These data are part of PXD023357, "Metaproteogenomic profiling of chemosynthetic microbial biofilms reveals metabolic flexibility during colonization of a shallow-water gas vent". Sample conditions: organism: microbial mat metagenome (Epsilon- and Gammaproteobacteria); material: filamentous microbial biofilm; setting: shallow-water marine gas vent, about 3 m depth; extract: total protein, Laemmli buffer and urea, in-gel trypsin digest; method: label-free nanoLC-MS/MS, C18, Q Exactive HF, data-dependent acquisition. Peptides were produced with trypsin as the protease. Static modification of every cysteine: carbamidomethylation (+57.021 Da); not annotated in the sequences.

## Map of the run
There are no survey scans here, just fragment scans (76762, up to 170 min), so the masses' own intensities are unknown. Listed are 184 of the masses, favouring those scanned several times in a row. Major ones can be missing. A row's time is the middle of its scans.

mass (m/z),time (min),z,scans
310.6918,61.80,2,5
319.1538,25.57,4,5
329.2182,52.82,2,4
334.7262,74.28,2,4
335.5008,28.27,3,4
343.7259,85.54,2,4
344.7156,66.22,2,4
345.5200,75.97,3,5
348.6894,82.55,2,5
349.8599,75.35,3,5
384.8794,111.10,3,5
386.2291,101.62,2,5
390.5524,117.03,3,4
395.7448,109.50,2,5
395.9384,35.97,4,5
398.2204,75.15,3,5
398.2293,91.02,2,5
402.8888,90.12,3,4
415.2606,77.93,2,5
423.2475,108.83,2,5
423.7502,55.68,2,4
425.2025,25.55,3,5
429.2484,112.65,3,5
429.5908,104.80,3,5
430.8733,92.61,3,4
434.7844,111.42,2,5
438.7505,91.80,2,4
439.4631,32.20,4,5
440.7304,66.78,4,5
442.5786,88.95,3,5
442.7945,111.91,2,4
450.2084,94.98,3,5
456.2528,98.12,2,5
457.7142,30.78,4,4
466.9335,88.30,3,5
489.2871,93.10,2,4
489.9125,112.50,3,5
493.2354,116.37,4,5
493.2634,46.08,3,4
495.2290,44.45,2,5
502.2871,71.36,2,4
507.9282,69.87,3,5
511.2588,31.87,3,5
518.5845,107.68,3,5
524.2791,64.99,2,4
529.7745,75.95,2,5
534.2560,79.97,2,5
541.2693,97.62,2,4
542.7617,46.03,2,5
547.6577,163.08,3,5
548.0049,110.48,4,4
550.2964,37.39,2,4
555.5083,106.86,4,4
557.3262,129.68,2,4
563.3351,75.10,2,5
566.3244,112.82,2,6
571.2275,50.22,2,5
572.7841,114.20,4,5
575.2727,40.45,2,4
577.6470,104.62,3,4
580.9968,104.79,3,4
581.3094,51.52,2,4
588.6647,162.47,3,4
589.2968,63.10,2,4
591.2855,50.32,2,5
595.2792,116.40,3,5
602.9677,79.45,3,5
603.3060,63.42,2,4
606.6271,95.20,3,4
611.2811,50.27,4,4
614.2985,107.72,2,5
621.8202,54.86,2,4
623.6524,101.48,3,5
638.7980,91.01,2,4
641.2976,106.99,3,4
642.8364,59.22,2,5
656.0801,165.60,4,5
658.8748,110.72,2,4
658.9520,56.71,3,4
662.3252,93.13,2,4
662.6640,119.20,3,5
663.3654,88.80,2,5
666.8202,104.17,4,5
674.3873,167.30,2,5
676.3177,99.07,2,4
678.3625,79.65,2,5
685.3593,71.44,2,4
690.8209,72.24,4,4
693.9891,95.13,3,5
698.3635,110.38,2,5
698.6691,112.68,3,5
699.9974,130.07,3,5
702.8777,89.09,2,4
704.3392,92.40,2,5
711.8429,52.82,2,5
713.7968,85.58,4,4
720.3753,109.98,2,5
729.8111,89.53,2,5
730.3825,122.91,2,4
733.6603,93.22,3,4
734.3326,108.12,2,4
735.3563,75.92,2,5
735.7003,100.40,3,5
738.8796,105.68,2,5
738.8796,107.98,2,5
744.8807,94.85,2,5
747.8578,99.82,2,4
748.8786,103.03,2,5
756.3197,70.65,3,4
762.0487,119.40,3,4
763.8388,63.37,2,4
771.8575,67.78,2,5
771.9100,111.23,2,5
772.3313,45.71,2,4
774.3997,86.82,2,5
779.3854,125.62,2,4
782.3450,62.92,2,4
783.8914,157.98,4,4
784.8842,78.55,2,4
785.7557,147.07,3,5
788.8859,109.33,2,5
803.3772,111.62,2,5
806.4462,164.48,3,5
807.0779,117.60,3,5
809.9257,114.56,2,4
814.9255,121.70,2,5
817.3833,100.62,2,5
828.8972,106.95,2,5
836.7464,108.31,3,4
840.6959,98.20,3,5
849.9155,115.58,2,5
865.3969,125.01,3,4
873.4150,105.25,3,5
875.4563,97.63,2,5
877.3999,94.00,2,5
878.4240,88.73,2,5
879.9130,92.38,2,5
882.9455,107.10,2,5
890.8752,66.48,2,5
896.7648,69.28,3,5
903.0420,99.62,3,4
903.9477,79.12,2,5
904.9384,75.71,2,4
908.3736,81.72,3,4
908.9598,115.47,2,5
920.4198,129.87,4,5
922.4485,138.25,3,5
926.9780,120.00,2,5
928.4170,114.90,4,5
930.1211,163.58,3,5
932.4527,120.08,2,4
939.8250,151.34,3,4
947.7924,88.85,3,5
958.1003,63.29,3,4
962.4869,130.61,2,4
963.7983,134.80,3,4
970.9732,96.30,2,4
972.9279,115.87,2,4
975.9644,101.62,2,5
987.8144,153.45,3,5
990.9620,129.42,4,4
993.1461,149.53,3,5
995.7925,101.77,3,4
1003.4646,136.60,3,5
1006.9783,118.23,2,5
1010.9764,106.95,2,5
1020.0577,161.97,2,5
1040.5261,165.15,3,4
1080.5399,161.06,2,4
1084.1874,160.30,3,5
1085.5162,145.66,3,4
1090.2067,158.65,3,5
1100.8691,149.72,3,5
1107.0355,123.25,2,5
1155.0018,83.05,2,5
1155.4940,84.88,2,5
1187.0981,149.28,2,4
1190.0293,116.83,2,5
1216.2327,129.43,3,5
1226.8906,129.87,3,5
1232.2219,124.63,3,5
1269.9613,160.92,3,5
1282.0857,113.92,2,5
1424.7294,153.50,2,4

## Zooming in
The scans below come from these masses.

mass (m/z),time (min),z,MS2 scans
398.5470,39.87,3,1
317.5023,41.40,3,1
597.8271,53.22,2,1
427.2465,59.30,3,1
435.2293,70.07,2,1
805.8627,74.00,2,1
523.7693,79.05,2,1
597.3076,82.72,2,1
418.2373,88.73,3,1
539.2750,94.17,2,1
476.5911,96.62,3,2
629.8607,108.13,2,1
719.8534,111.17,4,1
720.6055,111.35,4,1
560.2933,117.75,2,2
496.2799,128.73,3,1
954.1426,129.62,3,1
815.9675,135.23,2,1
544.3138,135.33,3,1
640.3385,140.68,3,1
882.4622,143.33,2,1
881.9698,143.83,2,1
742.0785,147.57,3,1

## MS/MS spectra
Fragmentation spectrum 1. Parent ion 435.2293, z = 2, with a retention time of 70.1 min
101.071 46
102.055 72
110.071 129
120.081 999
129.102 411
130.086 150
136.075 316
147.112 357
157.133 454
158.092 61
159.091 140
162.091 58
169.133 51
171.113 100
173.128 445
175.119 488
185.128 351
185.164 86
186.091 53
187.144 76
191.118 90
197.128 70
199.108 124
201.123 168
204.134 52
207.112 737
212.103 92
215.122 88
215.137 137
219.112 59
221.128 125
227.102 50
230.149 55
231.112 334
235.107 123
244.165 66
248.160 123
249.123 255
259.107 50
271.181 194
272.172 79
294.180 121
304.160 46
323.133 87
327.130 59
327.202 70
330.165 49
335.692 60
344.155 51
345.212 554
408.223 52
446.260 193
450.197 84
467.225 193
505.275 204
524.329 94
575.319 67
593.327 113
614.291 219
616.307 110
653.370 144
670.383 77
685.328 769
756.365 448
Sequence: LAAFYER, 95%
Identified fragments:
101.071 46 (?)
102.055 72 (immonium E)
110.071 129 (?)
120.081 999 (immonium F)
129.102 411 (?)
130.086 150 (?)
136.075 316 (immonium Y)
147.112 357 (?)
157.133 454 (a2+)
158.092 61 (y1-NH3+)
159.091 140 (?)
162.091 58 (?)
169.133 51 (?)
171.113 100 (?)
173.128 445 (?)
175.119 488 (y1+)
185.128 351 (b2+)
185.164 86 (?)
186.091 53 (?)
187.144 76 (?)
191.118 90 (?)
197.128 70 (?)
199.108 124 (?)
201.123 168 (?)
204.134 52 (?)
207.112 737 (?)
212.103 92 (?)
215.122 88 (?)
215.137 137 (?)
219.112 59 (?)
221.128 125 (?)
227.102 50 (?)
230.149 55 (?)
231.112 334 (?)
235.107 123 (?)
244.165 66 (?)
248.160 123 (?)
249.123 255 (?)
259.107 50 (?)
271.181 194 (?)
272.172 79 (?)
294.180 121 (?)
304.160 46 (y2+)
323.133 87 (?)
327.130 59 (?)
327.202 70 (?)
330.165 49 (?)
335.692 60 (?)
344.155 51 (?)
345.212 554 (?)
408.223 52 (?)
446.260 193 (?)
450.197 84 (y3-NH3+)
467.225 193 (y3+)
505.275 204 (?)
524.329 94 (?)
575.319 67 (?)
593.327 113 (?)
614.291 219 (y4+)
616.307 110 (?)
653.370 144 (?)
670.383 77 (?)
685.328 769 (y5+)
756.365 448 (y6+)

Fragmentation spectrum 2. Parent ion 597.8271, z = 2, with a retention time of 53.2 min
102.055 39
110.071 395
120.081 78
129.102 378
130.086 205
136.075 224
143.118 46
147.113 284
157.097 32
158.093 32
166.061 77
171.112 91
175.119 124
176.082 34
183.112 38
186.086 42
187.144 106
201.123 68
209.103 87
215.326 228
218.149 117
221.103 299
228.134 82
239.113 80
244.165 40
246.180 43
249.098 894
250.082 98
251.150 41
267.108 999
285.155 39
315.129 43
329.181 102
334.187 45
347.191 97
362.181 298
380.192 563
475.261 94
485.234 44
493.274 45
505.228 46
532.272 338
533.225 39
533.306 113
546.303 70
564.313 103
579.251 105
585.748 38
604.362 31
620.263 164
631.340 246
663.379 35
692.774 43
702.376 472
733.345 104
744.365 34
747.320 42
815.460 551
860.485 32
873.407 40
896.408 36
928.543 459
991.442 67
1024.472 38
Sequence: EHILAVGQEAK, 99%
Identified fragments:
102.055 39 (a1+)
110.071 395 (immonium H)
120.081 78 (?)
129.102 378 (y1-H2O+)
130.086 205 (y1-NH3+)
136.075 224 (?)
143.118 46 (int. AV-CO)
147.113 284 (y1+)
157.097 32 (int. VG)
158.093 32 (int. GQ-CO)
166.061 77 (?)
171.112 91 (int. AV)
175.119 124 (?)
176.082 34 (?)
183.112 38 (?)
186.086 42 (int. GQ)
187.144 106 (?)
201.123 68 (y2-NH3+)
209.103 87 (?)
215.326 228 (?)
218.149 117 (y2+)
221.103 299 (?)
228.134 82 (int. AVG)
239.113 80 (a2+)
244.165 40 (?)
246.180 43 (?)
249.098 894 (b2-H2O+)
250.082 98 (?)
251.150 41 (int. HI)
267.108 999 (b2+)
285.155 39 (int. VGQ)
315.129 43 (int. GQE)
329.181 102 (y3-H2O+)
334.187 45 (?)
347.191 97 (y3+)
362.181 298 (b3-H2O+)
380.192 563 (b3+)
475.261 94 (b4-H2O+)
485.234 44 (?)
493.274 45 (b4+)
505.228 46 (?)
532.272 338 (y5+)
533.225 39 (?)
533.306 113 (y10++)
546.303 70 (b5-H2O+)
564.313 103 (b5+)
579.251 105 (?)
585.748 38 (?)
604.362 31 (?)
620.263 164 (?)
631.340 246 (y6+)
663.379 35 (b6+)
692.774 43 (?)
702.376 472 (y7+)
733.345 104 (?)
744.365 34 (?)
747.320 42 (?)
815.460 551 (y8+)
860.485 32 (?)
873.407 40 (?)
896.408 36 (?)
928.543 459 (y9+)
991.442 67 (?)
1024.472 38 (?)

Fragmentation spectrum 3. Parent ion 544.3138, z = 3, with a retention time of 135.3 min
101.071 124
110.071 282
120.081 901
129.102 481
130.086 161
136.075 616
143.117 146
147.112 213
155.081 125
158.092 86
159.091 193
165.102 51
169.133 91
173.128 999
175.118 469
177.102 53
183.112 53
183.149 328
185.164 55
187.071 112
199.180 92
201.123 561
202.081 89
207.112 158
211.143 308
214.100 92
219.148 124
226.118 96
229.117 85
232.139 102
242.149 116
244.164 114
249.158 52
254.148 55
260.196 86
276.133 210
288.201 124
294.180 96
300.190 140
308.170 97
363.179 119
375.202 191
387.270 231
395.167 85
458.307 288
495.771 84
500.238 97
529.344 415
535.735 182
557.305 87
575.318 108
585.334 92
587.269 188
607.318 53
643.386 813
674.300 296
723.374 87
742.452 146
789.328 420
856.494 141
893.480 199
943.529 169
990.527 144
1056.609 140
Sequence: TVVFQLSNVNAAVIR, 99%
Identified fragments:
101.071 124 (immonium Q)
110.071 282 (?)
120.081 901 (immonium F)
129.102 481 (?)
130.086 161 (?)
136.075 616 (?)
143.117 146 (?)
147.112 213 (?)
155.081 125 (?)
158.092 86 (y1-NH3+)
159.091 193 (?)
165.102 51 (?)
169.133 91 (?)
173.128 999 (a2+)
175.118 469 (y1+)
177.102 53 (?)
183.112 53 (b2-H2O+)
183.149 328 (?)
185.164 55 (?)
187.071 112 (?)
199.180 92 (?)
201.123 561 (b2+)
202.081 89 (int. SN)
207.112 158 (?)
211.143 308 (?)
214.100 92 (?)
219.148 124 (?)
226.118 96 (?)
229.117 85 (?)
232.139 102 (?)
242.149 116 (int. QL)
244.164 114 (?)
249.158 52 (?)
254.148 55 (?)
260.196 86 (?)
276.133 210 (int. FQ)
288.201 124 (y2+)
294.180 96 (?)
300.190 140 (b3+)
308.170 97 (?)
363.179 119 (?)
375.202 191 (int. VFQ)
387.270 231 (y3+)
395.167 85 (?)
458.307 288 (y4+)
495.771 84 (?)
500.238 97 (?)
529.344 415 (y5+)
535.735 182 (?)
557.305 87 (b5-H2O+)
575.318 108 (b5+)
585.334 92 (?)
587.269 188 (?)
607.318 53 (?)
643.386 813 (y6+)
674.300 296 (?)
723.374 87 (?)
742.452 146 (y7+)
789.328 420 (?)
856.494 141 (y8+)
893.480 199 (?)
943.529 169 (y9+)
990.527 144 (?)
1056.609 140 (y10+)

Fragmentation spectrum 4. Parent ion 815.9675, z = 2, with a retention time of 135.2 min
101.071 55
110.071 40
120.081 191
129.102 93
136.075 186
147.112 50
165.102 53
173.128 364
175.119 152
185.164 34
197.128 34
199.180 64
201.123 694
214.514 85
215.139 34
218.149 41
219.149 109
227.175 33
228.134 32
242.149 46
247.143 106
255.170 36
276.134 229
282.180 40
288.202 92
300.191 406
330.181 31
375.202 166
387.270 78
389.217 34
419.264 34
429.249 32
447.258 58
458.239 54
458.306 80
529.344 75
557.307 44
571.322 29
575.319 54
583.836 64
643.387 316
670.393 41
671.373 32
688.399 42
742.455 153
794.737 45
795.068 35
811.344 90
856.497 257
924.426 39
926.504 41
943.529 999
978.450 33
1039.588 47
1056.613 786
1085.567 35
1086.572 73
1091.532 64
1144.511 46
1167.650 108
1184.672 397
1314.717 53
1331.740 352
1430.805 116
The same neutral mass as scan 3, in a different charge state and at about the same time. Shared peaks include that scan's y3+, y4+, y5+, y6+, y7+, y8+, y9+ and y10+.
Sequence: TVVFQLSNVNAAVIR, 99%
Identified fragments:
101.071 55 (immonium Q)
110.071 40 (?)
120.081 191 (immonium F)
129.102 93 (?)
136.075 186 (?)
147.112 50 (?)
165.102 53 (?)
173.128 364 (a2+)
175.119 152 (y1+)
185.164 34 (?)
197.128 34 (?)
199.180 64 (?)
201.123 694 (b2+)
214.514 85 (?)
215.139 34 (?)
218.149 41 (?)
219.149 109 (int. VF-CO)
227.175 33 (?)
228.134 32 (?)
242.149 46 (int. QL)
247.143 106 (int. VF)
255.170 36 (?)
276.134 229 (int. FQ)
282.180 40 (b3-H2O+)
288.202 92 (y2+)
300.191 406 (b3+)
330.181 31 (?)
375.202 166 (int. VFQ)
387.270 78 (y3+)
389.217 34 (int. FQL)
419.264 34 (a4+)
429.249 32 (b4-H2O+)
447.258 58 (b4+)
458.239 54 (?)
458.306 80 (y4+)
529.344 75 (y5+)
557.307 44 (b5-H2O+)
571.322 29 (?)
575.319 54 (b5+)
583.836 64 (y11-H2O++)
643.387 316 (y6+)
670.393 41 (b6-H2O+)
671.373 32 (b6-NH3+)
688.399 42 (b6+)
742.455 153 (y7+)
794.737 45 (?)
795.068 35 (?)
811.344 90 (?)
856.497 257 (y8+)
924.426 39 (?)
926.504 41 (y9-NH3+)
943.529 999 (y9+)
978.450 33 (?)
1039.588 47 (y10-NH3+)
1056.613 786 (y10+)
1085.567 35 (b10-NH3+)
1086.572 73 (?)
1091.532 64 (?)
1144.511 46 (?)
1167.650 108 (y11-NH3+)
1184.672 397 (y11+)
1314.717 53 (y12-NH3+)
1331.740 352 (y12+)
1430.805 116 (y13+)

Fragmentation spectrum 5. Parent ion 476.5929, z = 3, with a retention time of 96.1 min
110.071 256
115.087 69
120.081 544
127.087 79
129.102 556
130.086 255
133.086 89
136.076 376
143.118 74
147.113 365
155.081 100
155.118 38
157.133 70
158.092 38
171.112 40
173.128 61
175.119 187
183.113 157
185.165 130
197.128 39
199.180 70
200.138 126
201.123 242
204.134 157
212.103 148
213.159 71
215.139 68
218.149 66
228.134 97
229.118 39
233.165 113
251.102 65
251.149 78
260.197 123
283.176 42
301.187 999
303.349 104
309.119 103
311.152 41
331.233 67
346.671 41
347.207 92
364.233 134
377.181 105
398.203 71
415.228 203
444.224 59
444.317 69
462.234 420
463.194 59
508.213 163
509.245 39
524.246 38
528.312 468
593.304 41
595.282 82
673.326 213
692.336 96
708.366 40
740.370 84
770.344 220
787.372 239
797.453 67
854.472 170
Sequence: KAFDPNNILNPGK, 99%
Identified fragments:
110.071 256 (?)
115.087 69 (?)
120.081 544 (immonium F)
127.087 79 (int. PG-CO)
129.102 556 (y1-H2O+)
130.086 255 (y1-NH3+)
133.086 89 (?)
136.076 376 (?)
143.118 74 (?)
147.113 365 (y1+)
155.081 100 (int. PG)
155.118 38 (?)
157.133 70 (?)
158.092 38 (?)
171.112 40 (?)
173.128 61 (?)
175.119 187 (?)
183.113 157 (b2-NH3+)
185.165 130 (?)
197.128 39 (?)
199.180 70 (?)
200.138 126 (b2+)
201.123 242 (?)
204.134 157 (y2+)
212.103 148 (int. PN)
213.159 71 (?)
215.139 68 (?)
218.149 66 (?)
228.134 97 (int. NI)
229.118 39 (?)
233.165 113 (?)
251.102 65 (?)
251.149 78 (?)
260.197 123 (?)
283.176 42 (y3-H2O+)
301.187 999 (y3+)
303.349 104 (?)
309.119 103 (?)
311.152 41 (?)
331.233 67 (?)
346.671 41 (?)
347.207 92 (b3+)
364.233 134 (?)
377.181 105 (?)
398.203 71 (y4-NH3+)
415.228 203 (y4+)
444.224 59 (b4-H2O+)
444.317 69 (?)
462.234 420 (b4+)
463.194 59 (?)
508.213 163 (?)
509.245 39 (?)
524.246 38 (?)
528.312 468 (y5+)
593.304 41 (?)
595.282 82 (?)
673.326 213 (b6+)
692.336 96 (?)
708.366 40 (?)
740.370 84 (?)
770.344 220 (b7-NH3+)
787.372 239 (b7+)
797.453 67 (?)
854.472 170 (?)

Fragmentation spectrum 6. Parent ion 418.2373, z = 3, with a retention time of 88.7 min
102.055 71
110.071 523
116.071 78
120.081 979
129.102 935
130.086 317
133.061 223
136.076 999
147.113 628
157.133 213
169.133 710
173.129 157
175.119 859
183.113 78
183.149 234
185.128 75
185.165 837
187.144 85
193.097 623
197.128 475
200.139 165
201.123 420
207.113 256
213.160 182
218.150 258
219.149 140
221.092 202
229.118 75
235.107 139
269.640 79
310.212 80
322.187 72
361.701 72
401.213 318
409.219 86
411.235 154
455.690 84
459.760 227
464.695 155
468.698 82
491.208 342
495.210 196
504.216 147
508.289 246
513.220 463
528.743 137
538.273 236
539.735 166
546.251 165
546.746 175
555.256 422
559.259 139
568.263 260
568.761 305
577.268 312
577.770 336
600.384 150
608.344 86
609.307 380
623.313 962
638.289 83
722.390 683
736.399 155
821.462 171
Sequence: GYIPVLAHPER with an M+1 precursor, 90%
Identified fragments:
102.055 71 (immonium E)
110.071 523 (immonium H)
116.071 78 (?)
120.081 979 (?)
129.102 935 (?)
130.086 317 (?)
133.061 223 (?)
136.076 999 (immonium Y)
147.113 628 (?)
157.133 213 (?)
169.133 710 (?)
173.129 157 (?)
175.119 859 (y1+)
183.113 78 (?)
183.149 234 (?)
185.128 75 (?)
185.165 837 (?)
187.144 85 (?)
193.097 623 (a2+)
197.128 475 (?)
200.139 165 (?)
201.123 420 (?)
207.113 256 (?)
213.160 182 (?)
218.150 258 (?)
219.149 140 (?)
221.092 202 (b2+)
229.118 75 (?)
235.107 139 (?)
269.640 79 (y4++)
310.212 80 (int. IPV)
322.187 72 (int. LAH)
361.701 72 (y6++)
401.213 318 (y3+)
409.219 86 (?)
411.235 154 (y7++)
455.690 84 (?)
459.760 227 (y8++)
464.695 155 (?)
468.698 82 (?)
491.208 342 (?)
495.210 196 (?)
504.216 147 (?)
508.289 246 (?)
513.220 463 (?)
528.743 137 (?)
538.273 236 (y4+)
539.735 166 (?)
546.251 165 (?)
546.746 175 (?)
555.256 422 (?)
559.259 139 (?)
568.263 260 (?)
568.761 305 (?)
577.268 312 (?)
577.770 336 (?)
600.384 150 (?)
608.344 86 (?)
609.307 380 (y5+)
623.313 962 (?)
638.289 83 (?)
722.390 683 (y6+)
736.399 155 (?)
821.462 171 (y7+)

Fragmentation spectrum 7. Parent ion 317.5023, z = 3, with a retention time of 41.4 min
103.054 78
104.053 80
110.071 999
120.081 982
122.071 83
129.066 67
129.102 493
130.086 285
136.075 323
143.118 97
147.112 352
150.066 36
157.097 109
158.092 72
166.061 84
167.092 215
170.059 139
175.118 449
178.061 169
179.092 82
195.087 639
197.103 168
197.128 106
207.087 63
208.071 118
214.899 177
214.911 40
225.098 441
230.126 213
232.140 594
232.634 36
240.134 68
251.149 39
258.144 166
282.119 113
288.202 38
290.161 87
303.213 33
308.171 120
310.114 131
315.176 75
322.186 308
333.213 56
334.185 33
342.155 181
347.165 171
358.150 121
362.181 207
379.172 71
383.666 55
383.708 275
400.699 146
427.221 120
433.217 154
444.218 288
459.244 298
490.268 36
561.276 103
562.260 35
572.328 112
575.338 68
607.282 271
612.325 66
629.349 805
Sequence: unknown

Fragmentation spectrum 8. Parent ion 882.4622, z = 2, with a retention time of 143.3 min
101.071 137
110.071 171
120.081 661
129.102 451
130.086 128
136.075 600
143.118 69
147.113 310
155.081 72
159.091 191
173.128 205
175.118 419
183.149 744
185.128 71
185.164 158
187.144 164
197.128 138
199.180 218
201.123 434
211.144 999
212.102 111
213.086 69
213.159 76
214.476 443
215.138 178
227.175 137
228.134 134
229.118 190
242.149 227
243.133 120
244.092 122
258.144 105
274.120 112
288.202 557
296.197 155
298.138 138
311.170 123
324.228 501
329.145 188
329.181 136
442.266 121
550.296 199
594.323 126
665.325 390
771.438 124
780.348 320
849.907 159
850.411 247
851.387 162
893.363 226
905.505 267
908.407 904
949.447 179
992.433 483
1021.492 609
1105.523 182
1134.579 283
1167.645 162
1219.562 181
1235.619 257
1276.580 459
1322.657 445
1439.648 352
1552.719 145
Sequence: LSLQSTLLGAN[Deamidated]DFDLR, 99%
Identified fragments:
101.071 137 (immonium Q)
110.071 171 (?)
120.081 661 (immonium F)
129.102 451 (?)
130.086 128 (?)
136.075 600 (?)
143.118 69 (?)
147.113 310 (?)
155.081 72 (?)
159.091 191 (?)
173.128 205 (a2+)
175.118 419 (y1+)
183.149 744 (?)
185.128 71 (?)
185.164 158 (?)
187.144 164 (?)
197.128 138 (?)
199.180 218 (?)
201.123 434 (b2+)
211.144 999 (?)
212.102 111 (?)
213.086 69 (?)
213.159 76 (?)
214.476 443 (?)
215.138 178 (?)
227.175 137 (?)
228.134 134 (?)
229.118 190 (?)
242.149 227 (int. LGA)
243.133 120 (?)
244.092 122 (int. GAN[Deamidated])
258.144 105 (?)
274.120 112 (?)
288.202 557 (y2+)
296.197 155 (b3-H2O+)
298.138 138 (?)
311.170 123 (int. SLQ-H2O)
324.228 501 (?)
329.145 188 (?)
329.181 136 (int. SLQ)
442.266 121 (b4+)
550.296 199 (y4+)
594.323 126 (?)
665.325 390 (y5+)
771.438 124 (?)
780.348 320 (y6+)
849.907 159 (?)
850.411 247 (?)
851.387 162 (y7+)
893.363 226 (?)
905.505 267 (?)
908.407 904 (y8+)
949.447 179 (?)
992.433 483 (?)
1021.492 609 (y9+)
1105.523 182 (?)
1134.579 283 (y10+)
1167.645 162 (?)
1219.562 181 (?)
1235.619 257 (y11+)
1276.580 459 (?)
1322.657 445 (y12+)
1439.648 352 (?)
1552.719 145 (?)

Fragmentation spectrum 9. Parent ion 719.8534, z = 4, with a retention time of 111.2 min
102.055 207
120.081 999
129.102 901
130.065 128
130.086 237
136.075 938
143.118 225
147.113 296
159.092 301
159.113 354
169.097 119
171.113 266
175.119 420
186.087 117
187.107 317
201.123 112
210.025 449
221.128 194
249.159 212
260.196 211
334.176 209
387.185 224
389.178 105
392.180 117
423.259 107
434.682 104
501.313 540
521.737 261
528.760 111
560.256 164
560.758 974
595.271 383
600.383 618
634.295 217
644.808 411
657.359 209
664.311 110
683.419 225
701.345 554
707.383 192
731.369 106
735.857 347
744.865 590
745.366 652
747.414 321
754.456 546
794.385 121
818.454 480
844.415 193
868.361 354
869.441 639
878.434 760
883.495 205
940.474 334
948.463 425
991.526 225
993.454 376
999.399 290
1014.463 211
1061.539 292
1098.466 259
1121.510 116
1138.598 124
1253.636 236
Sequence: FKDRHENDFVLSPTNEEAM[Oxidation]VNLVR, 90%
Identified fragments:
102.055 207 (immonium E)
120.081 999 (immonium F)
129.102 901 (?)
130.065 128 (?)
130.086 237 (?)
136.075 938 (?)
143.118 225 (?)
147.113 296 (?)
159.092 301 (?)
159.113 354 (?)
169.097 119 (?)
171.113 266 (?)
175.119 420 (y1+)
186.087 117 (?)
187.107 317 (?)
201.123 112 (?)
210.025 449 (?)
221.128 194 (?)
249.159 212 (?)
260.196 211 (?)
334.176 209 (?)
387.185 224 (?)
389.178 105 (?)
392.180 117 (?)
423.259 107 (?)
434.682 104 (?)
501.313 540 (y4+)
521.737 261 (b8++)
528.760 111 (?)
560.256 164 (?)
560.758 974 (?)
595.271 383 (b9++)
600.383 618 (y5+)
634.295 217 (?)
644.808 411 (b10++)
657.359 209 (?)
664.311 110 (?)
683.419 225 (y6-CH4SO+)
701.345 554 (b11++)
707.383 192 (?)
731.369 106 (?)
735.857 347 (b12-H2O++)
744.865 590 (b12++)
745.366 652 (b12++ M+1)
747.414 321 (y6+)
754.456 546 (y7-CH4SO+)
794.385 121 (?)
818.454 480 (y7+)
844.415 193 (?)
868.361 354 (?)
869.441 639 (?)
878.434 760 (?)
883.495 205 (y8-CH4SO+)
940.474 334 (?)
948.463 425 (?)
991.526 225 (?)
993.454 376 (?)
999.399 290 (?)
1014.463 211 (?)
1061.539 292 (?)
1098.466 259 (?)
1121.510 116 (?)
1138.598 124 (?)
1253.636 236 (?)

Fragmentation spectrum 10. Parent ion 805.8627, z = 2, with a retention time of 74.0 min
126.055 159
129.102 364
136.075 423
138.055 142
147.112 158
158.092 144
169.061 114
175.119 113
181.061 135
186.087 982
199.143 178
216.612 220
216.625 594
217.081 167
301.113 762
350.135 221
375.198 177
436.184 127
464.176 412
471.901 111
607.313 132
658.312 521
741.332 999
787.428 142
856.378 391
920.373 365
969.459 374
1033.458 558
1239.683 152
Sequence: NADYIIDM[Oxidation]GPEGGNK with an M+1 precursor, 99%
Identified fragments:
126.055 159 (?)
129.102 364 (y1-H2O+)
136.075 423 (immonium Y)
138.055 142 (?)
147.112 158 (y1+)
158.092 144 (a2+)
169.061 114 (b2-NH3+)
175.119 113 (?)
181.061 135 (?)
186.087 982 (b2+)
199.143 178 (?)
216.612 220 (?)
216.625 594 (?)
217.081 167 (?)
301.113 762 (b3+)
350.135 221 (int. ADY)
375.198 177 (y4+)
436.184 127 (a4+)
464.176 412 (b4+)
471.901 111 (?)
607.313 132 (?)
658.312 521 (y7+)
741.332 999 (?)
787.428 142 (?)
856.378 391 (y9-CH4SO+)
920.373 365 (y9+)
969.459 374 (y10-CH4SO+)
1033.458 558 (y10+)
1239.683 152 (?)

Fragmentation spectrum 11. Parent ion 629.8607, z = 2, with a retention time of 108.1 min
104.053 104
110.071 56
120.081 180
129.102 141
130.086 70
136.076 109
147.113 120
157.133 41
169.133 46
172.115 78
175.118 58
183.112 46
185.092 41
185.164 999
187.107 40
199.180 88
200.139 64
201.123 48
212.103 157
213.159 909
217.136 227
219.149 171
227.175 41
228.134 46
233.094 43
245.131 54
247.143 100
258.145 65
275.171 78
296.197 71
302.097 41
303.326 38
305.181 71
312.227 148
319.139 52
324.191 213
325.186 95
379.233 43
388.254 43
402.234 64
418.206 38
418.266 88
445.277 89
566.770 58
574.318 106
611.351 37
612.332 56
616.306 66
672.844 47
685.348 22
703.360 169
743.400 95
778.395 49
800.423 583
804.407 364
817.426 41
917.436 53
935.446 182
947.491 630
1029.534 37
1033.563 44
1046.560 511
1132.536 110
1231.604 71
Sequence: VIVFGNPNLGTK, 99%
Identified fragments:
104.053 104 (?)
110.071 56 (?)
120.081 180 (immonium F)
129.102 141 (y1-H2O+)
130.086 70 (y1-NH3+)
136.076 109 (?)
147.113 120 (y1+)
157.133 41 (?)
169.133 46 (?)
172.115 78 (?)
175.118 58 (?)
183.112 46 (?)
185.092 41 (?)
185.164 999 (a2+)
187.107 40 (?)
199.180 88 (?)
200.139 64 (int. NL-CO)
201.123 48 (?)
212.103 157 (int. NP)
213.159 909 (b2+)
217.136 227 (?)
219.149 171 (int. VF-CO)
227.175 41 (?)
228.134 46 (int. NL)
233.094 43 (?)
245.131 54 (?)
247.143 100 (int. VF)
258.145 65 (?)
275.171 78 (?)
296.197 71 (?)
302.097 41 (?)
303.326 38 (?)
305.181 71 (y3+)
312.227 148 (b3+)
319.139 52 (int. FGN)
324.191 213 (?)
325.186 95 (int. PNL)
379.233 43 (?)
388.254 43 (?)
402.234 64 (?)
418.206 38 (int. VFGN)
418.266 88 (y4+)
445.277 89 (?)
566.770 58 (?)
574.318 106 (?)
611.351 37 (y6-H2O+)
612.332 56 (y6-NH3+)
616.306 66 (?)
672.844 47 (?)
685.348 22 (?)
703.360 169 (?)
743.400 95 (y7+)
778.395 49 (?)
800.423 583 (y8+)
804.407 364 (?)
817.426 41 (?)
917.436 53 (?)
935.446 182 (?)
947.491 630 (y9+)
1029.534 37 (y10-NH3+)
1033.563 44 (?)
1046.560 511 (y10+)
1132.536 110 (?)
1231.604 71 (?)

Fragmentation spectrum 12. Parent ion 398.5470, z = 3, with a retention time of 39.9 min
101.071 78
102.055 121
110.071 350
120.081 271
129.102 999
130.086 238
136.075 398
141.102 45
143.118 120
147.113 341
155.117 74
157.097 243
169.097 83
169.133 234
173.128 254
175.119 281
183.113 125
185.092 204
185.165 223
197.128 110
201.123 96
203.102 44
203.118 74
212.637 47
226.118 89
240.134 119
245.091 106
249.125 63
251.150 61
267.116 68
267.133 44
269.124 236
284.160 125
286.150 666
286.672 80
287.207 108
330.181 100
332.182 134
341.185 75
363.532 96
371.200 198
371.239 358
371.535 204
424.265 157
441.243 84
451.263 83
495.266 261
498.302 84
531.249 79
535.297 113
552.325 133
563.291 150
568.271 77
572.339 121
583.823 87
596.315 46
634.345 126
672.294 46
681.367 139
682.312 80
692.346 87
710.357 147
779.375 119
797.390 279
Sequence: none found

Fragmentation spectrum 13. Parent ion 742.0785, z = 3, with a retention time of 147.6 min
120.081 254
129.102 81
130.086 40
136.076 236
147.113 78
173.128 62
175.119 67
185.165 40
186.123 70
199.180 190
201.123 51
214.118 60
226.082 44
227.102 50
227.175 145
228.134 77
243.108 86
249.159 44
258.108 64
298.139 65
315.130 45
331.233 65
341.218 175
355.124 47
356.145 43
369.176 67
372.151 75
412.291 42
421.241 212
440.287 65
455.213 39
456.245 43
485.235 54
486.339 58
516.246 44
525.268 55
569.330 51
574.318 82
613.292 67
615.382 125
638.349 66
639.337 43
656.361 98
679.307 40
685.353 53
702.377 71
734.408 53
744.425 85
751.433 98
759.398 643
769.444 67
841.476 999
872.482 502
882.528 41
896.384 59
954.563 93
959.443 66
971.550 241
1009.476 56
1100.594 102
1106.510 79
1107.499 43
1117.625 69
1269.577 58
Sequence: ILNVESILNQEVIGQNEALK, 99%
Identified fragments:
120.081 254 (?)
129.102 81 (y1-H2O+)
130.086 40 (y1-NH3+)
136.076 236 (?)
147.113 78 (y1+)
173.128 62 (int. SI-CO)
175.119 67 (?)
185.165 40 (?)
186.123 70 (int. NV-CO)
199.180 190 (a2+)
201.123 51 (int. SI)
214.118 60 (int. NV)
226.082 44 (?)
227.102 50 (?)
227.175 145 (b2+)
228.134 77 (int. LN)
243.108 86 (int. NQ)
249.159 44 (?)
258.108 64 (int. QE)
298.139 65 (?)
315.130 45 (int. NEA)
331.233 65 (y3+)
341.218 175 (b3+)
355.124 47 (?)
356.145 43 (?)
369.176 67 (?)
372.151 75 (int. NQE)
412.291 42 (a4+)
421.241 212 (?)
440.287 65 (b4+)
455.213 39 (?)
456.245 43 (int. LNVE)
485.235 54 (int. LNQE)
486.339 58 (?)
516.246 44 (?)
525.268 55 (?)
569.330 51 (b5+)
574.318 82 (y5+)
613.292 67 (?)
615.382 125 (?)
638.349 66 (b6-H2O+)
639.337 43 (b6-NH3+)
656.361 98 (b6+)
679.307 40 (?)
685.353 53 (y6-NH3+)
702.377 71 (y6+)
734.408 53 (?)
744.425 85 (?)
751.433 98 (b7-H2O+)
759.398 643 (y7+)
769.444 67 (b7+)
841.476 999 (?)
872.482 502 (y8+)
882.528 41 (b8+)
896.384 59 (?)
954.563 93 (?)
959.443 66 (?)
971.550 241 (y9+)
1009.476 56 (?)
1100.594 102 (y10+)
1106.510 79 (?)
1107.499 43 (?)
1117.625 69 (?)
1269.577 58 (?)

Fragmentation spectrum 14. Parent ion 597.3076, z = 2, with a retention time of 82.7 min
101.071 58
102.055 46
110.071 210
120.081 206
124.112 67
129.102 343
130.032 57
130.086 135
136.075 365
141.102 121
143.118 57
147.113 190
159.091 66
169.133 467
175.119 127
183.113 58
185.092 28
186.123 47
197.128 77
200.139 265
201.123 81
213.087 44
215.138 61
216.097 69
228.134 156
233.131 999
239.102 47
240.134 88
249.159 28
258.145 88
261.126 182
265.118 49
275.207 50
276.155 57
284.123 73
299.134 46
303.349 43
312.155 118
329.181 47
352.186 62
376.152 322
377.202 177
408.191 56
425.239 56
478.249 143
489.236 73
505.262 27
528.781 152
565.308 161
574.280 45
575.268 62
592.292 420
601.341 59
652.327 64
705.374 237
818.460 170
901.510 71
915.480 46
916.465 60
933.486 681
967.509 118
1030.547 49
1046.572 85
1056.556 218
Sequence: M[Oxidation]IDLINTTEK, 99%
Identified fragments:
101.071 58 (?)
102.055 46 (immonium E)
110.071 210 (?)
120.081 206 (?)
124.112 67 (?)
129.102 343 (y1-H2O+)
130.032 57 (?)
130.086 135 (y1-NH3+)
136.075 365 (?)
141.102 121 (?)
143.118 57 (?)
147.113 190 (y1+)
159.091 66 (?)
169.133 467 (?)
175.119 127 (?)
183.113 58 (?)
185.092 28 (?)
186.123 47 (?)
197.128 77 (b2-CH4SO+)
200.139 265 (int. IN-CO)
201.123 81 (?)
213.087 44 (?)
215.138 61 (?)
216.097 69 (int. NT)
228.134 156 (int. IN)
233.131 999 (a2+)
239.102 47 (?)
240.134 88 (?)
249.159 28 (?)
258.145 88 (y2-H2O+)
261.126 182 (b2+)
265.118 49 (?)
275.207 50 (?)
276.155 57 (y2+)
284.123 73 (?)
299.134 46 (?)
303.349 43 (?)
312.155 118 (b3-CH4SO+)
329.181 47 (int. INT)
352.186 62 (?)
376.152 322 (b3+)
377.202 177 (y3+)
408.191 56 (?)
425.239 56 (b4-CH4SO+)
478.249 143 (y4+)
489.236 73 (b4+)
505.262 27 (?)
528.781 152 (?)
565.308 161 (p-CH4SO++)
574.280 45 (y5-H2O+)
575.268 62 (y5-NH3+)
592.292 420 (y5+)
601.341 59 (?)
652.327 64 (?)
705.374 237 (y6+)
818.460 170 (y7+)
901.510 71 (?)
915.480 46 (y8-H2O+)
916.465 60 (y8-NH3+)
933.486 681 (y8+)
967.509 118 (?)
1030.547 49 (?)
1046.572 85 (y9+)
1056.556 218 (?)

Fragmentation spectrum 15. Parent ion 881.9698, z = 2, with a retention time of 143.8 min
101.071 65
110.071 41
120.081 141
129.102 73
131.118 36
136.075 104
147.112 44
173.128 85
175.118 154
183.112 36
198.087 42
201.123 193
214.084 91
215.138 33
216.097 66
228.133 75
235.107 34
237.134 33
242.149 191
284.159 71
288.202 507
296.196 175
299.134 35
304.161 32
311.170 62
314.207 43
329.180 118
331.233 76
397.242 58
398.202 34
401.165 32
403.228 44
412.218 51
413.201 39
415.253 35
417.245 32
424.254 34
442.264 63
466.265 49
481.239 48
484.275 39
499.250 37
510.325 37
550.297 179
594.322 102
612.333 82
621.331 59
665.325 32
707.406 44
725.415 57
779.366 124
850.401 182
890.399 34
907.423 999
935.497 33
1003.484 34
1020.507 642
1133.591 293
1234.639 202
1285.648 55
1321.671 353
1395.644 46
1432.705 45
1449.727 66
Against scan 8, this peptide measures about 0.98 Da lighter. The peaks in common include that scan's b2+, b4+, y1+, y2+, y4+ and y5+. Shifted by that mass: that scan's y6+ to 779.366, y7+ to 850.401, y8+ to 907.423, y9+ to 1020.507, y10+ to 1133.591.
Sequence: LSLQSTLLGANDFDLR, 99%
Identified fragments:
101.071 65 (immonium Q)
110.071 41 (?)
120.081 141 (immonium F)
129.102 73 (?)
131.118 36 (?)
136.075 104 (?)
147.112 44 (?)
173.128 85 (a2+)
175.118 154 (y1+)
183.112 36 (b2-H2O+)
198.087 42 (int. QS-H2O)
201.123 193 (b2+)
214.084 91 (?)
215.138 33 (int. TL)
216.097 66 (int. QS)
228.133 75 (?)
235.107 34 (?)
237.134 33 (?)
242.149 191 (int. LQ)
284.159 71 (?)
288.202 507 (y2+)
296.196 175 (b3-H2O+)
299.134 35 (?)
304.161 32 (?)
311.170 62 (int. SLQ-H2O)
314.207 43 (b3+)
329.180 118 (int. SLQ)
331.233 76 (?)
397.242 58 (?)
398.202 34 (?)
401.165 32 (?)
403.228 44 (y3+)
412.218 51 (?)
413.201 39 (?)
415.253 35 (int. STLL)
417.245 32 (?)
424.254 34 (b4-H2O+)
442.264 63 (b4+)
466.265 49 (?)
481.239 48 (?)
484.275 39 (?)
499.250 37 (?)
510.325 37 (?)
550.297 179 (y4+)
594.322 102 (?)
612.333 82 (b6-H2O+)
621.331 59 (?)
665.325 32 (y5+)
707.406 44 (?)
725.415 57 (b7-H2O+)
779.366 124 (y6+)
850.401 182 (y7+)
890.399 34 (y8-NH3+)
907.423 999 (y8+)
935.497 33 (?)
1003.484 34 (y9-NH3+)
1020.507 642 (y9+)
1133.591 293 (y10+)
1234.639 202 (y11+)
1285.648 55 (?)
1321.671 353 (y12+)
1395.644 46 (?)
1432.705 45 (y13-NH3+)
1449.727 66 (y13+)

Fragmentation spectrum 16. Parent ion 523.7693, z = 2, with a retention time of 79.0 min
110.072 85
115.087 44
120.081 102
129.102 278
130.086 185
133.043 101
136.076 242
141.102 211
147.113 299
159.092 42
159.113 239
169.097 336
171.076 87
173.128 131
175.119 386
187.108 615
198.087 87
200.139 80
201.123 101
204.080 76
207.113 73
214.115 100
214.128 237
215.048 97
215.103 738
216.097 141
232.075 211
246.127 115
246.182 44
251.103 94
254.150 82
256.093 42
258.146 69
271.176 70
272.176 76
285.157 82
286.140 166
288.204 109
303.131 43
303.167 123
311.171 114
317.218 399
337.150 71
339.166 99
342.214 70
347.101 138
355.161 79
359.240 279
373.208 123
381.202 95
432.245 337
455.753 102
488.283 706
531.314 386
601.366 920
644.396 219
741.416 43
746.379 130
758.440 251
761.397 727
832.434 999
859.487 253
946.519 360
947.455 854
Sequence: VDACIEALR, 99%
Identified fragments:
110.072 85 (?)
115.087 44 (?)
120.081 102 (?)
129.102 278 (?)
130.086 185 (?)
133.043 101 (immonium C(cam))
136.076 242 (?)
141.102 211 (?)
147.113 299 (?)
159.092 42 (?)
159.113 239 (?)
169.097 336 (?)
171.076 87 (?)
173.128 131 (?)
175.119 386 (y1+)
187.108 615 (a2+)
198.087 87 (?)
200.139 80 (?)
201.123 101 (?)
204.080 76 (int. AC-CO)
207.113 73 (?)
214.115 100 (?)
214.128 237 (?)
215.048 97 (?)
215.103 738 (b2+)
216.097 141 (?)
232.075 211 (int. AC)
246.127 115 (?)
246.182 44 (?)
251.103 94 (?)
254.150 82 (?)
256.093 42 (?)
258.146 69 (a3+)
271.176 70 (y2-NH3+)
272.176 76 (?)
285.157 82 (?)
286.140 166 (b3+)
288.204 109 (y2+)
303.131 43 (?)
303.167 123 (?)
311.171 114 (?)
317.218 399 (?)
337.150 71 (?)
339.166 99 (?)
342.214 70 (y3-NH3+)
347.101 138 (int. DAC)
355.161 79 (?)
359.240 279 (y3+)
373.208 123 (?)
381.202 95 (y6++)
432.245 337 (?)
455.753 102 (?)
488.283 706 (y4+)
531.314 386 (?)
601.366 920 (y5+)
644.396 219 (?)
741.416 43 (?)
746.379 130 (?)
758.440 251 (?)
761.397 727 (y6+)
832.434 999 (y7+)
859.487 253 (?)
946.519 360 (?)
947.455 854 (y8+)

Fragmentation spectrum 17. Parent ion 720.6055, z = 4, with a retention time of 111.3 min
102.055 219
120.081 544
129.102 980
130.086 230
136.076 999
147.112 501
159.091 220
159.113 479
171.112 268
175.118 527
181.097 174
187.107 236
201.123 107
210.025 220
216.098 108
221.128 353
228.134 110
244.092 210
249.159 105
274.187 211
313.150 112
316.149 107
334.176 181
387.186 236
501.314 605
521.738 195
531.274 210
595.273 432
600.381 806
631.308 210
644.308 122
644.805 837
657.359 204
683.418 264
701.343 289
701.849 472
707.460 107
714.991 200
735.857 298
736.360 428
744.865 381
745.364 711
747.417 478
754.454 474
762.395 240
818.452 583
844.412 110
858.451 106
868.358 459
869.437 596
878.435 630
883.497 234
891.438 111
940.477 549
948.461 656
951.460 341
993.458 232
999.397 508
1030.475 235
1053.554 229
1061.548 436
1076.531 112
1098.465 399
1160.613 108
Sequence: FKDRHENDFVLSPTN[Deamidated]EEAM[Oxidation]VNLVR with an M+2 precursor, 75%; or FKDRHENDFVLSPTNEEAM[Oxidation]VNLVR with an M+3 precursor, 15%
Identified fragments, assuming the first:
102.055 219 (immonium E)
120.081 544 (immonium F)
129.102 980 (?)
130.086 230 (?)
136.076 999 (?)
147.112 501 (?)
159.091 220 (?)
159.113 479 (?)
171.112 268 (?)
175.118 527 (y1+)
181.097 174 (?)
187.107 236 (?)
201.123 107 (?)
210.025 220 (?)
216.098 108 (?)
221.128 353 (?)
228.134 110 (?)
244.092 210 (?)
249.159 105 (?)
274.187 211 (y2+)
313.150 112 (?)
316.149 107 (?)
334.176 181 (?)
387.186 236 (?)
501.314 605 (y4+)
521.738 195 (b8++)
531.274 210 (?)
595.273 432 (b9++)
600.381 806 (y5+)
631.308 210 (?)
644.308 122 (?)
644.805 837 (b10++)
657.359 204 (?)
683.418 264 (y6-CH4SO+)
701.343 289 (b11++)
701.849 472 (b11++ M+1)
707.460 107 (?)
714.991 200 (?)
735.857 298 (b12-H2O++)
736.360 428 (b12-H2O++ M+1)
744.865 381 (b12++)
745.364 711 (b12++ M+1)
747.417 478 (y6+)
754.454 474 (y7-CH4SO+)
762.395 240 (?)
818.452 583 (y7+)
844.412 110 (?)
858.451 106 (?)
868.358 459 (?)
869.437 596 (?)
878.435 630 (?)
883.497 234 (y8-CH4SO+)
891.438 111 (?)
940.477 549 (?)
948.461 656 (?)
951.460 341 (?)
993.458 232 (?)
999.397 508 (?)
1030.475 235 (b17++)
1053.554 229 (?)
1061.548 436 (?)
1076.531 112 (y9+)
1098.465 399 (?)
1160.613 108 (?)

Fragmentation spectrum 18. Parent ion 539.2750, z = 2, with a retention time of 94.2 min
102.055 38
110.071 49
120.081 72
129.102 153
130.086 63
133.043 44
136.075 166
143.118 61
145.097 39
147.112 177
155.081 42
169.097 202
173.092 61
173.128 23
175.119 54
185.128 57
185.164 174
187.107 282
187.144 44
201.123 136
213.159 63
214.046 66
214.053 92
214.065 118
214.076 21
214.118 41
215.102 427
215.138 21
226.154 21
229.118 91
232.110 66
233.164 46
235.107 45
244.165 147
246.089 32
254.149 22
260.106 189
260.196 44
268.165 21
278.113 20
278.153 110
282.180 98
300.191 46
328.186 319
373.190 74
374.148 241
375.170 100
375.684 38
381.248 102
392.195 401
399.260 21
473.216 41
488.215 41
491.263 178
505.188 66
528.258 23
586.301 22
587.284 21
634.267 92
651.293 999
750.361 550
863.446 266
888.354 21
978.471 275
Sequence: VDLVCVNMK, 99%
Identified fragments:
102.055 38 (?)
110.071 49 (?)
120.081 72 (?)
129.102 153 (y1-H2O+)
130.086 63 (y1-NH3+)
133.043 44 (immonium C(cam))
136.075 166 (?)
143.118 61 (?)
145.097 39 (?)
147.112 177 (y1+)
155.081 42 (?)
169.097 202 (?)
173.092 61 (?)
173.128 23 (?)
175.119 54 (?)
185.128 57 (?)
185.164 174 (int. LV-CO)
187.107 282 (a2+)
187.144 44 (?)
201.123 136 (int. DL-CO)
213.159 63 (int. LV)
214.046 66 (?)
214.053 92 (?)
214.065 118 (?)
214.076 21 (?)
214.118 41 (int. VN)
215.102 427 (b2+)
215.138 21 (?)
226.154 21 (?)
229.118 91 (int. DL)
232.110 66 (int. VC-CO)
233.164 46 (?)
235.107 45 (?)
244.165 147 (?)
246.089 32 (int. NM)
254.149 22 (?)
260.106 189 (int. VC)
260.196 44 (?)
268.165 21 (?)
278.113 20 (?)
278.153 110 (y2+)
282.180 98 (?)
300.191 46 (a3+)
328.186 319 (b3+)
373.190 74 (int. LVC)
374.148 241 (int. CVN)
375.170 100 (y3-NH3+)
375.684 38 (y6++)
381.248 102 (?)
392.195 401 (y3+)
399.260 21 (?)
473.216 41 (int. VCVN)
488.215 41 (int. DLVC)
491.263 178 (y4+)
505.188 66 (int. CVNM)
528.258 23 (?)
586.301 22 (?)
587.284 21 (b5+)
634.267 92 (y5-NH3+)
651.293 999 (y5+)
750.361 550 (y6+)
863.446 266 (y7+)
888.354 21 (?)
978.471 275 (y8+)

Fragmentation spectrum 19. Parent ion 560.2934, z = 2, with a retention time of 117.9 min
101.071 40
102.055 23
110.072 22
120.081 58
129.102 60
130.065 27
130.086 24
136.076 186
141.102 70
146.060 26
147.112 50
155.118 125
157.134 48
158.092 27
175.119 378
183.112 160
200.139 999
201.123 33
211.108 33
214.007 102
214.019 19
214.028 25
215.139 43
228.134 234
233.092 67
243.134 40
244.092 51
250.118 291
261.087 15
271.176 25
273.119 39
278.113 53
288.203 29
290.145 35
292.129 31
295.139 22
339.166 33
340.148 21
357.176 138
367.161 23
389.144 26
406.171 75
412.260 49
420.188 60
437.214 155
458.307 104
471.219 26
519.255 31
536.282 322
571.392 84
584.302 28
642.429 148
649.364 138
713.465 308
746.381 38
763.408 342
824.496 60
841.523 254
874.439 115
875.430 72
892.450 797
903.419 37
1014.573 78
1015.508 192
Sequence: NIENIVFDR, 99%
Identified fragments:
101.071 40 (?)
102.055 23 (immonium E)
110.072 22 (?)
120.081 58 (immonium F)
129.102 60 (?)
130.065 27 (?)
130.086 24 (?)
136.076 186 (?)
141.102 70 (?)
146.060 26 (?)
147.112 50 (?)
155.118 125 (?)
157.134 48 (?)
158.092 27 (y1-NH3+)
175.119 378 (y1+)
183.112 160 (?)
200.139 999 (a2+)
201.123 33 (?)
211.108 33 (b2-NH3+)
214.007 102 (?)
214.019 19 (?)
214.028 25 (?)
215.139 43 (int. IE-CO)
228.134 234 (b2+)
233.092 67 (?)
243.134 40 (int. IE)
244.092 51 (int. EN)
250.118 291 (?)
261.087 15 (?)
271.176 25 (?)
273.119 39 (y2-NH3+)
278.113 53 (?)
288.203 29 (?)
290.145 35 (y2+)
292.129 31 (?)
295.139 22 (?)
339.166 33 (b3-H2O+)
340.148 21 (b3-NH3+)
357.176 138 (b3+)
367.161 23 (?)
389.144 26 (?)
406.171 75 (?)
412.260 49 (?)
420.188 60 (y3-NH3+)
437.214 155 (y3+)
458.307 104 (?)
471.219 26 (b4+)
519.255 31 (y4-NH3+)
536.282 322 (y4+)
571.392 84 (?)
584.302 28 (b5+)
642.429 148 (?)
649.364 138 (y5+)
713.465 308 (?)
746.381 38 (y6-NH3+)
763.408 342 (y6+)
824.496 60 (?)
841.523 254 (?)
874.439 115 (y7-H2O+)
875.430 72 (y7-NH3+)
892.450 797 (y7+)
903.419 37 (?)
1014.573 78 (?)
1015.508 192 (?)
Apparently also in the isolation window: NYQAALGILR, charge 2, m/z 559.82; its peaks: b2+ 278.113, y2+ 288.203, b3+ 406.171, y4+ 458.307, y5+ 571.392, y6+ 642.429, y7+ 713.465, y8+ 841.523

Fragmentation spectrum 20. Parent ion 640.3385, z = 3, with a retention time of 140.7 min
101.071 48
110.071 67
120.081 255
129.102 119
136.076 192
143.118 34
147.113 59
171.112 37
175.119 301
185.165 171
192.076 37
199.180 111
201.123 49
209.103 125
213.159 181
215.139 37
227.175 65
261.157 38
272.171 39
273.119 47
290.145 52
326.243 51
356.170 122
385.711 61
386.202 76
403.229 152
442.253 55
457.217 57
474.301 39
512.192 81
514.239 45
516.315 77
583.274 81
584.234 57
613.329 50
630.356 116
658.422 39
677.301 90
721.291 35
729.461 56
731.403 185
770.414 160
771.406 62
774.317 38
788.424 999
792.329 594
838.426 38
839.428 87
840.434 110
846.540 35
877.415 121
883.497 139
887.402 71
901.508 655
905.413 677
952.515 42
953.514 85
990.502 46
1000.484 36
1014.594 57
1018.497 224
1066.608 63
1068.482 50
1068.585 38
Sequence: AHFTGYDLILGTNLIDR, 99%
Identified fragments:
101.071 48 (?)
110.071 67 (immonium H)
120.081 255 (immonium F)
129.102 119 (?)
136.076 192 (immonium Y)
143.118 34 (int. LG-CO)
147.113 59 (?)
171.112 37 (int. LG)
175.119 301 (y1+)
185.165 171 (?)
192.076 37 (?)
199.180 111 (int. LI-CO)
201.123 49 (?)
209.103 125 (b2+)
213.159 181 (?)
215.139 37 (?)
227.175 65 (int. LI)
261.157 38 (?)
272.171 39 (?)
273.119 47 (y2-NH3+)
290.145 52 (y2+)
326.243 51 (?)
356.170 122 (b3+)
385.711 61 (y7-H2O++)
386.202 76 (y3-NH3+)
403.229 152 (y3+)
442.253 55 (y8-H2O++)
457.217 57 (b4+)
474.301 39 (?)
512.192 81 (?)
514.239 45 (b5+)
516.315 77 (y4+)
583.274 81 (?)
584.234 57 (?)
613.329 50 (y5-NH3+)
630.356 116 (y5+)
658.422 39 (?)
677.301 90 (b6+)
721.291 35 (?)
729.461 56 (?)
731.403 185 (y6+)
770.414 160 (y7-H2O+)
771.406 62 (?)
774.317 38 (b7-H2O+)
788.424 999 (y7+)
792.329 594 (b7+)
838.426 38 (?)
839.428 87 (?)
840.434 110 (?)
846.540 35 (?)
877.415 121 (a8+)
883.497 139 (y8-H2O+)
887.402 71 (b8-H2O+)
901.508 655 (y8+)
905.413 677 (b8+)
952.515 42 (?)
953.514 85 (?)
990.502 46 (a9+)
1000.484 36 (b9-H2O+)
1014.594 57 (y9+)
1018.497 224 (b9+)
1066.608 63 (?)
1068.482 50 (?)
1068.585 38 (?)

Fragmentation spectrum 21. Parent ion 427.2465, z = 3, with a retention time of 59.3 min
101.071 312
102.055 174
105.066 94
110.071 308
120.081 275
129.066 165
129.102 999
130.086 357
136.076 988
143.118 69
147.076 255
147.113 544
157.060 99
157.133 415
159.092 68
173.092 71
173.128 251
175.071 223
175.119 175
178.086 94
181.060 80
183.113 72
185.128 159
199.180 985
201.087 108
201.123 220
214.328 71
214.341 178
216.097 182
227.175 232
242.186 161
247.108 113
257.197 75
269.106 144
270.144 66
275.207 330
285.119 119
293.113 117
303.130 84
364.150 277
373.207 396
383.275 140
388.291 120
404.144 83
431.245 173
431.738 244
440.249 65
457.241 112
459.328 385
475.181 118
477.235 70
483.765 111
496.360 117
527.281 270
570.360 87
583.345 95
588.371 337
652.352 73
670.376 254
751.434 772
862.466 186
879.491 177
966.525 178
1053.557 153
Sequence: LLSSNLRHPSR, 80%; or none of these, 20%
Identified fragments:
101.071 312 (?)
102.055 174 (?)
105.066 94 (?)
110.071 308 (immonium H)
120.081 275 (?)
129.066 165 (?)
129.102 999 (?)
130.086 357 (?)
136.076 988 (?)
143.118 69 (?)
147.076 255 (?)
147.113 544 (?)
157.060 99 (?)
157.133 415 (?)
159.092 68 (?)
173.092 71 (?)
173.128 251 (?)
175.071 223 (?)
175.119 175 (y1+)
178.086 94 (?)
181.060 80 (?)
183.113 72 (?)
185.128 159 (?)
199.180 985 (a2+)
201.087 108 (?)
201.123 220 (?)
214.328 71 (?)
214.341 178 (?)
216.097 182 (?)
227.175 232 (b2+)
242.186 161 (?)
247.108 113 (?)
257.197 75 (?)
269.106 144 (?)
270.144 66 (?)
275.207 330 (?)
285.119 119 (?)
293.113 117 (?)
303.130 84 (?)
364.150 277 (?)
373.207 396 (?)
383.275 140 (?)
388.291 120 (?)
404.144 83 (?)
431.245 173 (y7-H2O++)
431.738 244 (y7-NH3++)
440.249 65 (y7++)
457.241 112 (?)
459.328 385 (?)
475.181 118 (?)
477.235 70 (?)
483.765 111 (y8++)
496.360 117 (?)
527.281 270 (y9++)
570.360 87 (?)
583.345 95 (?)
588.371 337 (?)
652.352 73 (?)
670.376 254 (?)
751.434 772 (?)
862.466 186 (y7-NH3+)
879.491 177 (y7+)
966.525 178 (y8+)
1053.557 153 (y9+)

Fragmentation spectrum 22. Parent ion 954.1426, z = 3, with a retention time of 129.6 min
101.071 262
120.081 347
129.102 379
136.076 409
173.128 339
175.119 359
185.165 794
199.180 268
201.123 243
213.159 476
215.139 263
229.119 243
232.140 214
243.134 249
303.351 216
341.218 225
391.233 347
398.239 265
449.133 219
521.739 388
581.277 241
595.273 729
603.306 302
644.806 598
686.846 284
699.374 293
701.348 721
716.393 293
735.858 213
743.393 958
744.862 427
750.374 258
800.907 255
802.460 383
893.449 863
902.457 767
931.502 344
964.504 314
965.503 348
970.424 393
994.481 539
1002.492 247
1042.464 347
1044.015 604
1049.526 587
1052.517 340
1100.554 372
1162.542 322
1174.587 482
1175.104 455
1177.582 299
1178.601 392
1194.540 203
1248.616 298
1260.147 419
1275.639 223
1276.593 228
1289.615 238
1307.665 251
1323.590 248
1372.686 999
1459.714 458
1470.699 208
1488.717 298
Against scan 9, this peptide measures about 15.98 Da lighter. Shared peaks include that scan's b8++, b9++, b10++, b11++, b12++ and y1+. Moved by the same mass: scan 9's y7+ to 802.460.
Sequence: FKDRHENDFVLSPTNEEAMVNLVR, 90%
Identified fragments:
101.071 262 (?)
120.081 347 (immonium F)
129.102 379 (?)
136.076 409 (?)
173.128 339 (?)
175.119 359 (y1+)
185.165 794 (?)
199.180 268 (?)
201.123 243 (?)
213.159 476 (?)
215.139 263 (?)
229.119 243 (?)
232.140 214 (?)
243.134 249 (?)
303.351 216 (?)
341.218 225 (?)
391.233 347 (?)
398.239 265 (?)
449.133 219 (?)
521.739 388 (b8++)
581.277 241 (?)
595.273 729 (b9++)
603.306 302 (?)
644.806 598 (b10++)
686.846 284 (y12++)
699.374 293 (?)
701.348 721 (b11++)
716.393 293 (?)
735.858 213 (b12-H2O++)
743.393 958 (?)
744.862 427 (b12++)
750.374 258 (?)
800.907 255 (?)
802.460 383 (y7+)
893.449 863 (?)
902.457 767 (?)
931.502 344 (y8+)
964.504 314 (?)
965.503 348 (?)
970.424 393 (?)
994.481 539 (?)
1002.492 247 (?)
1042.464 347 (b8+)
1044.015 604 (?)
1049.526 587 (?)
1052.517 340 (?)
1100.554 372 (?)
1162.542 322 (?)
1174.587 482 (y10+)
1175.104 455 (?)
1177.582 299 (?)
1178.601 392 (?)
1194.540 203 (?)
1248.616 298 (?)
1260.147 419 (?)
1275.639 223 (y11+)
1276.593 228 (?)
1289.615 238 (?)
1307.665 251 (?)
1323.590 248 (?)
1372.686 999 (y12+)
1459.714 458 (y13+)
1470.699 208 (b12-H2O+)
1488.717 298 (b12+)

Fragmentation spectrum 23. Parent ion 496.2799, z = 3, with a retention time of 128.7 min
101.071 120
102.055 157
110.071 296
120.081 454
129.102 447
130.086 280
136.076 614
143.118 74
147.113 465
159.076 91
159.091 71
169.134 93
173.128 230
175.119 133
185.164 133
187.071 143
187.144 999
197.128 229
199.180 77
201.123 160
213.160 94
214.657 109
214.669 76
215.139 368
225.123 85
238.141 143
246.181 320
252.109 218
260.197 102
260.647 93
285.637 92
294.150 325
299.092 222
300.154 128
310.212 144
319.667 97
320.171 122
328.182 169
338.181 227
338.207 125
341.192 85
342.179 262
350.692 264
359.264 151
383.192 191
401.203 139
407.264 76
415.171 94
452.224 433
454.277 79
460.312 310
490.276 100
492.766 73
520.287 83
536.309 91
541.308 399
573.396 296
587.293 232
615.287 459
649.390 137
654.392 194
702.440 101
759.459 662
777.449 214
Sequence: SIHNYLGELTLVK, 99%
Identified fragments:
101.071 120 (?)
102.055 157 (immonium E)
110.071 296 (immonium H)
120.081 454 (?)
129.102 447 (y1-H2O+)
130.086 280 (y1-NH3+)
136.076 614 (immonium Y)
143.118 74 (?)
147.113 465 (y1+)
159.076 91 (?)
159.091 71 (?)
169.134 93 (?)
173.128 230 (a2+)
175.119 133 (?)
185.164 133 (?)
187.071 143 (?)
187.144 999 (?)
197.128 229 (?)
199.180 77 (?)
201.123 160 (b2+)
213.160 94 (?)
214.657 109 (?)
214.669 76 (?)
215.139 368 (?)
225.123 85 (?)
238.141 143 (?)
246.181 320 (y2+)
252.109 218 (?)
260.197 102 (?)
260.647 93 (?)
285.637 92 (?)
294.150 325 (?)
299.092 222 (?)
300.154 128 (int. LGE)
310.212 144 (?)
319.667 97 (?)
320.171 122 (b3-H2O+)
328.182 169 (?)
338.181 227 (b3+)
338.207 125 (?)
341.192 85 (?)
342.179 262 (?)
350.692 264 (?)
359.264 151 (y3+)
383.192 191 (?)
401.203 139 (int. GELT)
407.264 76 (?)
415.171 94 (int. HNY)
452.224 433 (b4+)
454.277 79 (?)
460.312 310 (y4+)
490.276 100 (p-H2O+++)
492.766 73 (?)
520.287 83 (?)
536.309 91 (?)
541.308 399 (?)
573.396 296 (y5+)
587.293 232 (a5+)
615.287 459 (b5+)
649.390 137 (?)
654.392 194 (?)
702.440 101 (y6+)
759.459 662 (y7+)
777.449 214 (?)

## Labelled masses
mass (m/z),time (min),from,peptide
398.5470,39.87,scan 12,unknown
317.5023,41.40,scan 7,unknown
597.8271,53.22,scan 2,EHILAVGQEAK
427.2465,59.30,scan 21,LLSSNLRHPSR (uncertain)
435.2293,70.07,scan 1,LAAFYER
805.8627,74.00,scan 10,NADYIIDM[Oxidation]GPEGGNK with an M+1 precursor
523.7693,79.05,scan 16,VDACIEALR
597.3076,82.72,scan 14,M[Oxidation]IDLINTTEK
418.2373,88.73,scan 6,GYIPVLAHPER with an M+1 precursor
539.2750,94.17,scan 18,VDLVCVNMK
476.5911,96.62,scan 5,KAFDPNNILNPGK
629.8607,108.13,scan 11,VIVFGNPNLGTK
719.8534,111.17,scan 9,FKDRHENDFVLSPTNEEAM[Oxidation]VNLVR
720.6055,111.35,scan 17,FKDRHENDFVLSPTN[Deamidated]EEAM[Oxidation]VNLVR with an M+2 precursor (uncertain)
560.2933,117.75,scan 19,NIENIVFDR
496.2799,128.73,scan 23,SIHNYLGELTLVK
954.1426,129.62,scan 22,FKDRHENDFVLSPTNEEAMVNLVR
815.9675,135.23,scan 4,TVVFQLSNVNAAVIR
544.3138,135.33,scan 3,TVVFQLSNVNAAVIR
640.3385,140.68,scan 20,AHFTGYDLILGTNLIDR
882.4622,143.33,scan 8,LSLQSTLLGAN[Deamidated]DFDLR
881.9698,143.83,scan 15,LSLQSTLLGANDFDLR
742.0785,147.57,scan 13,ILNVESILNQEVIGQNEALK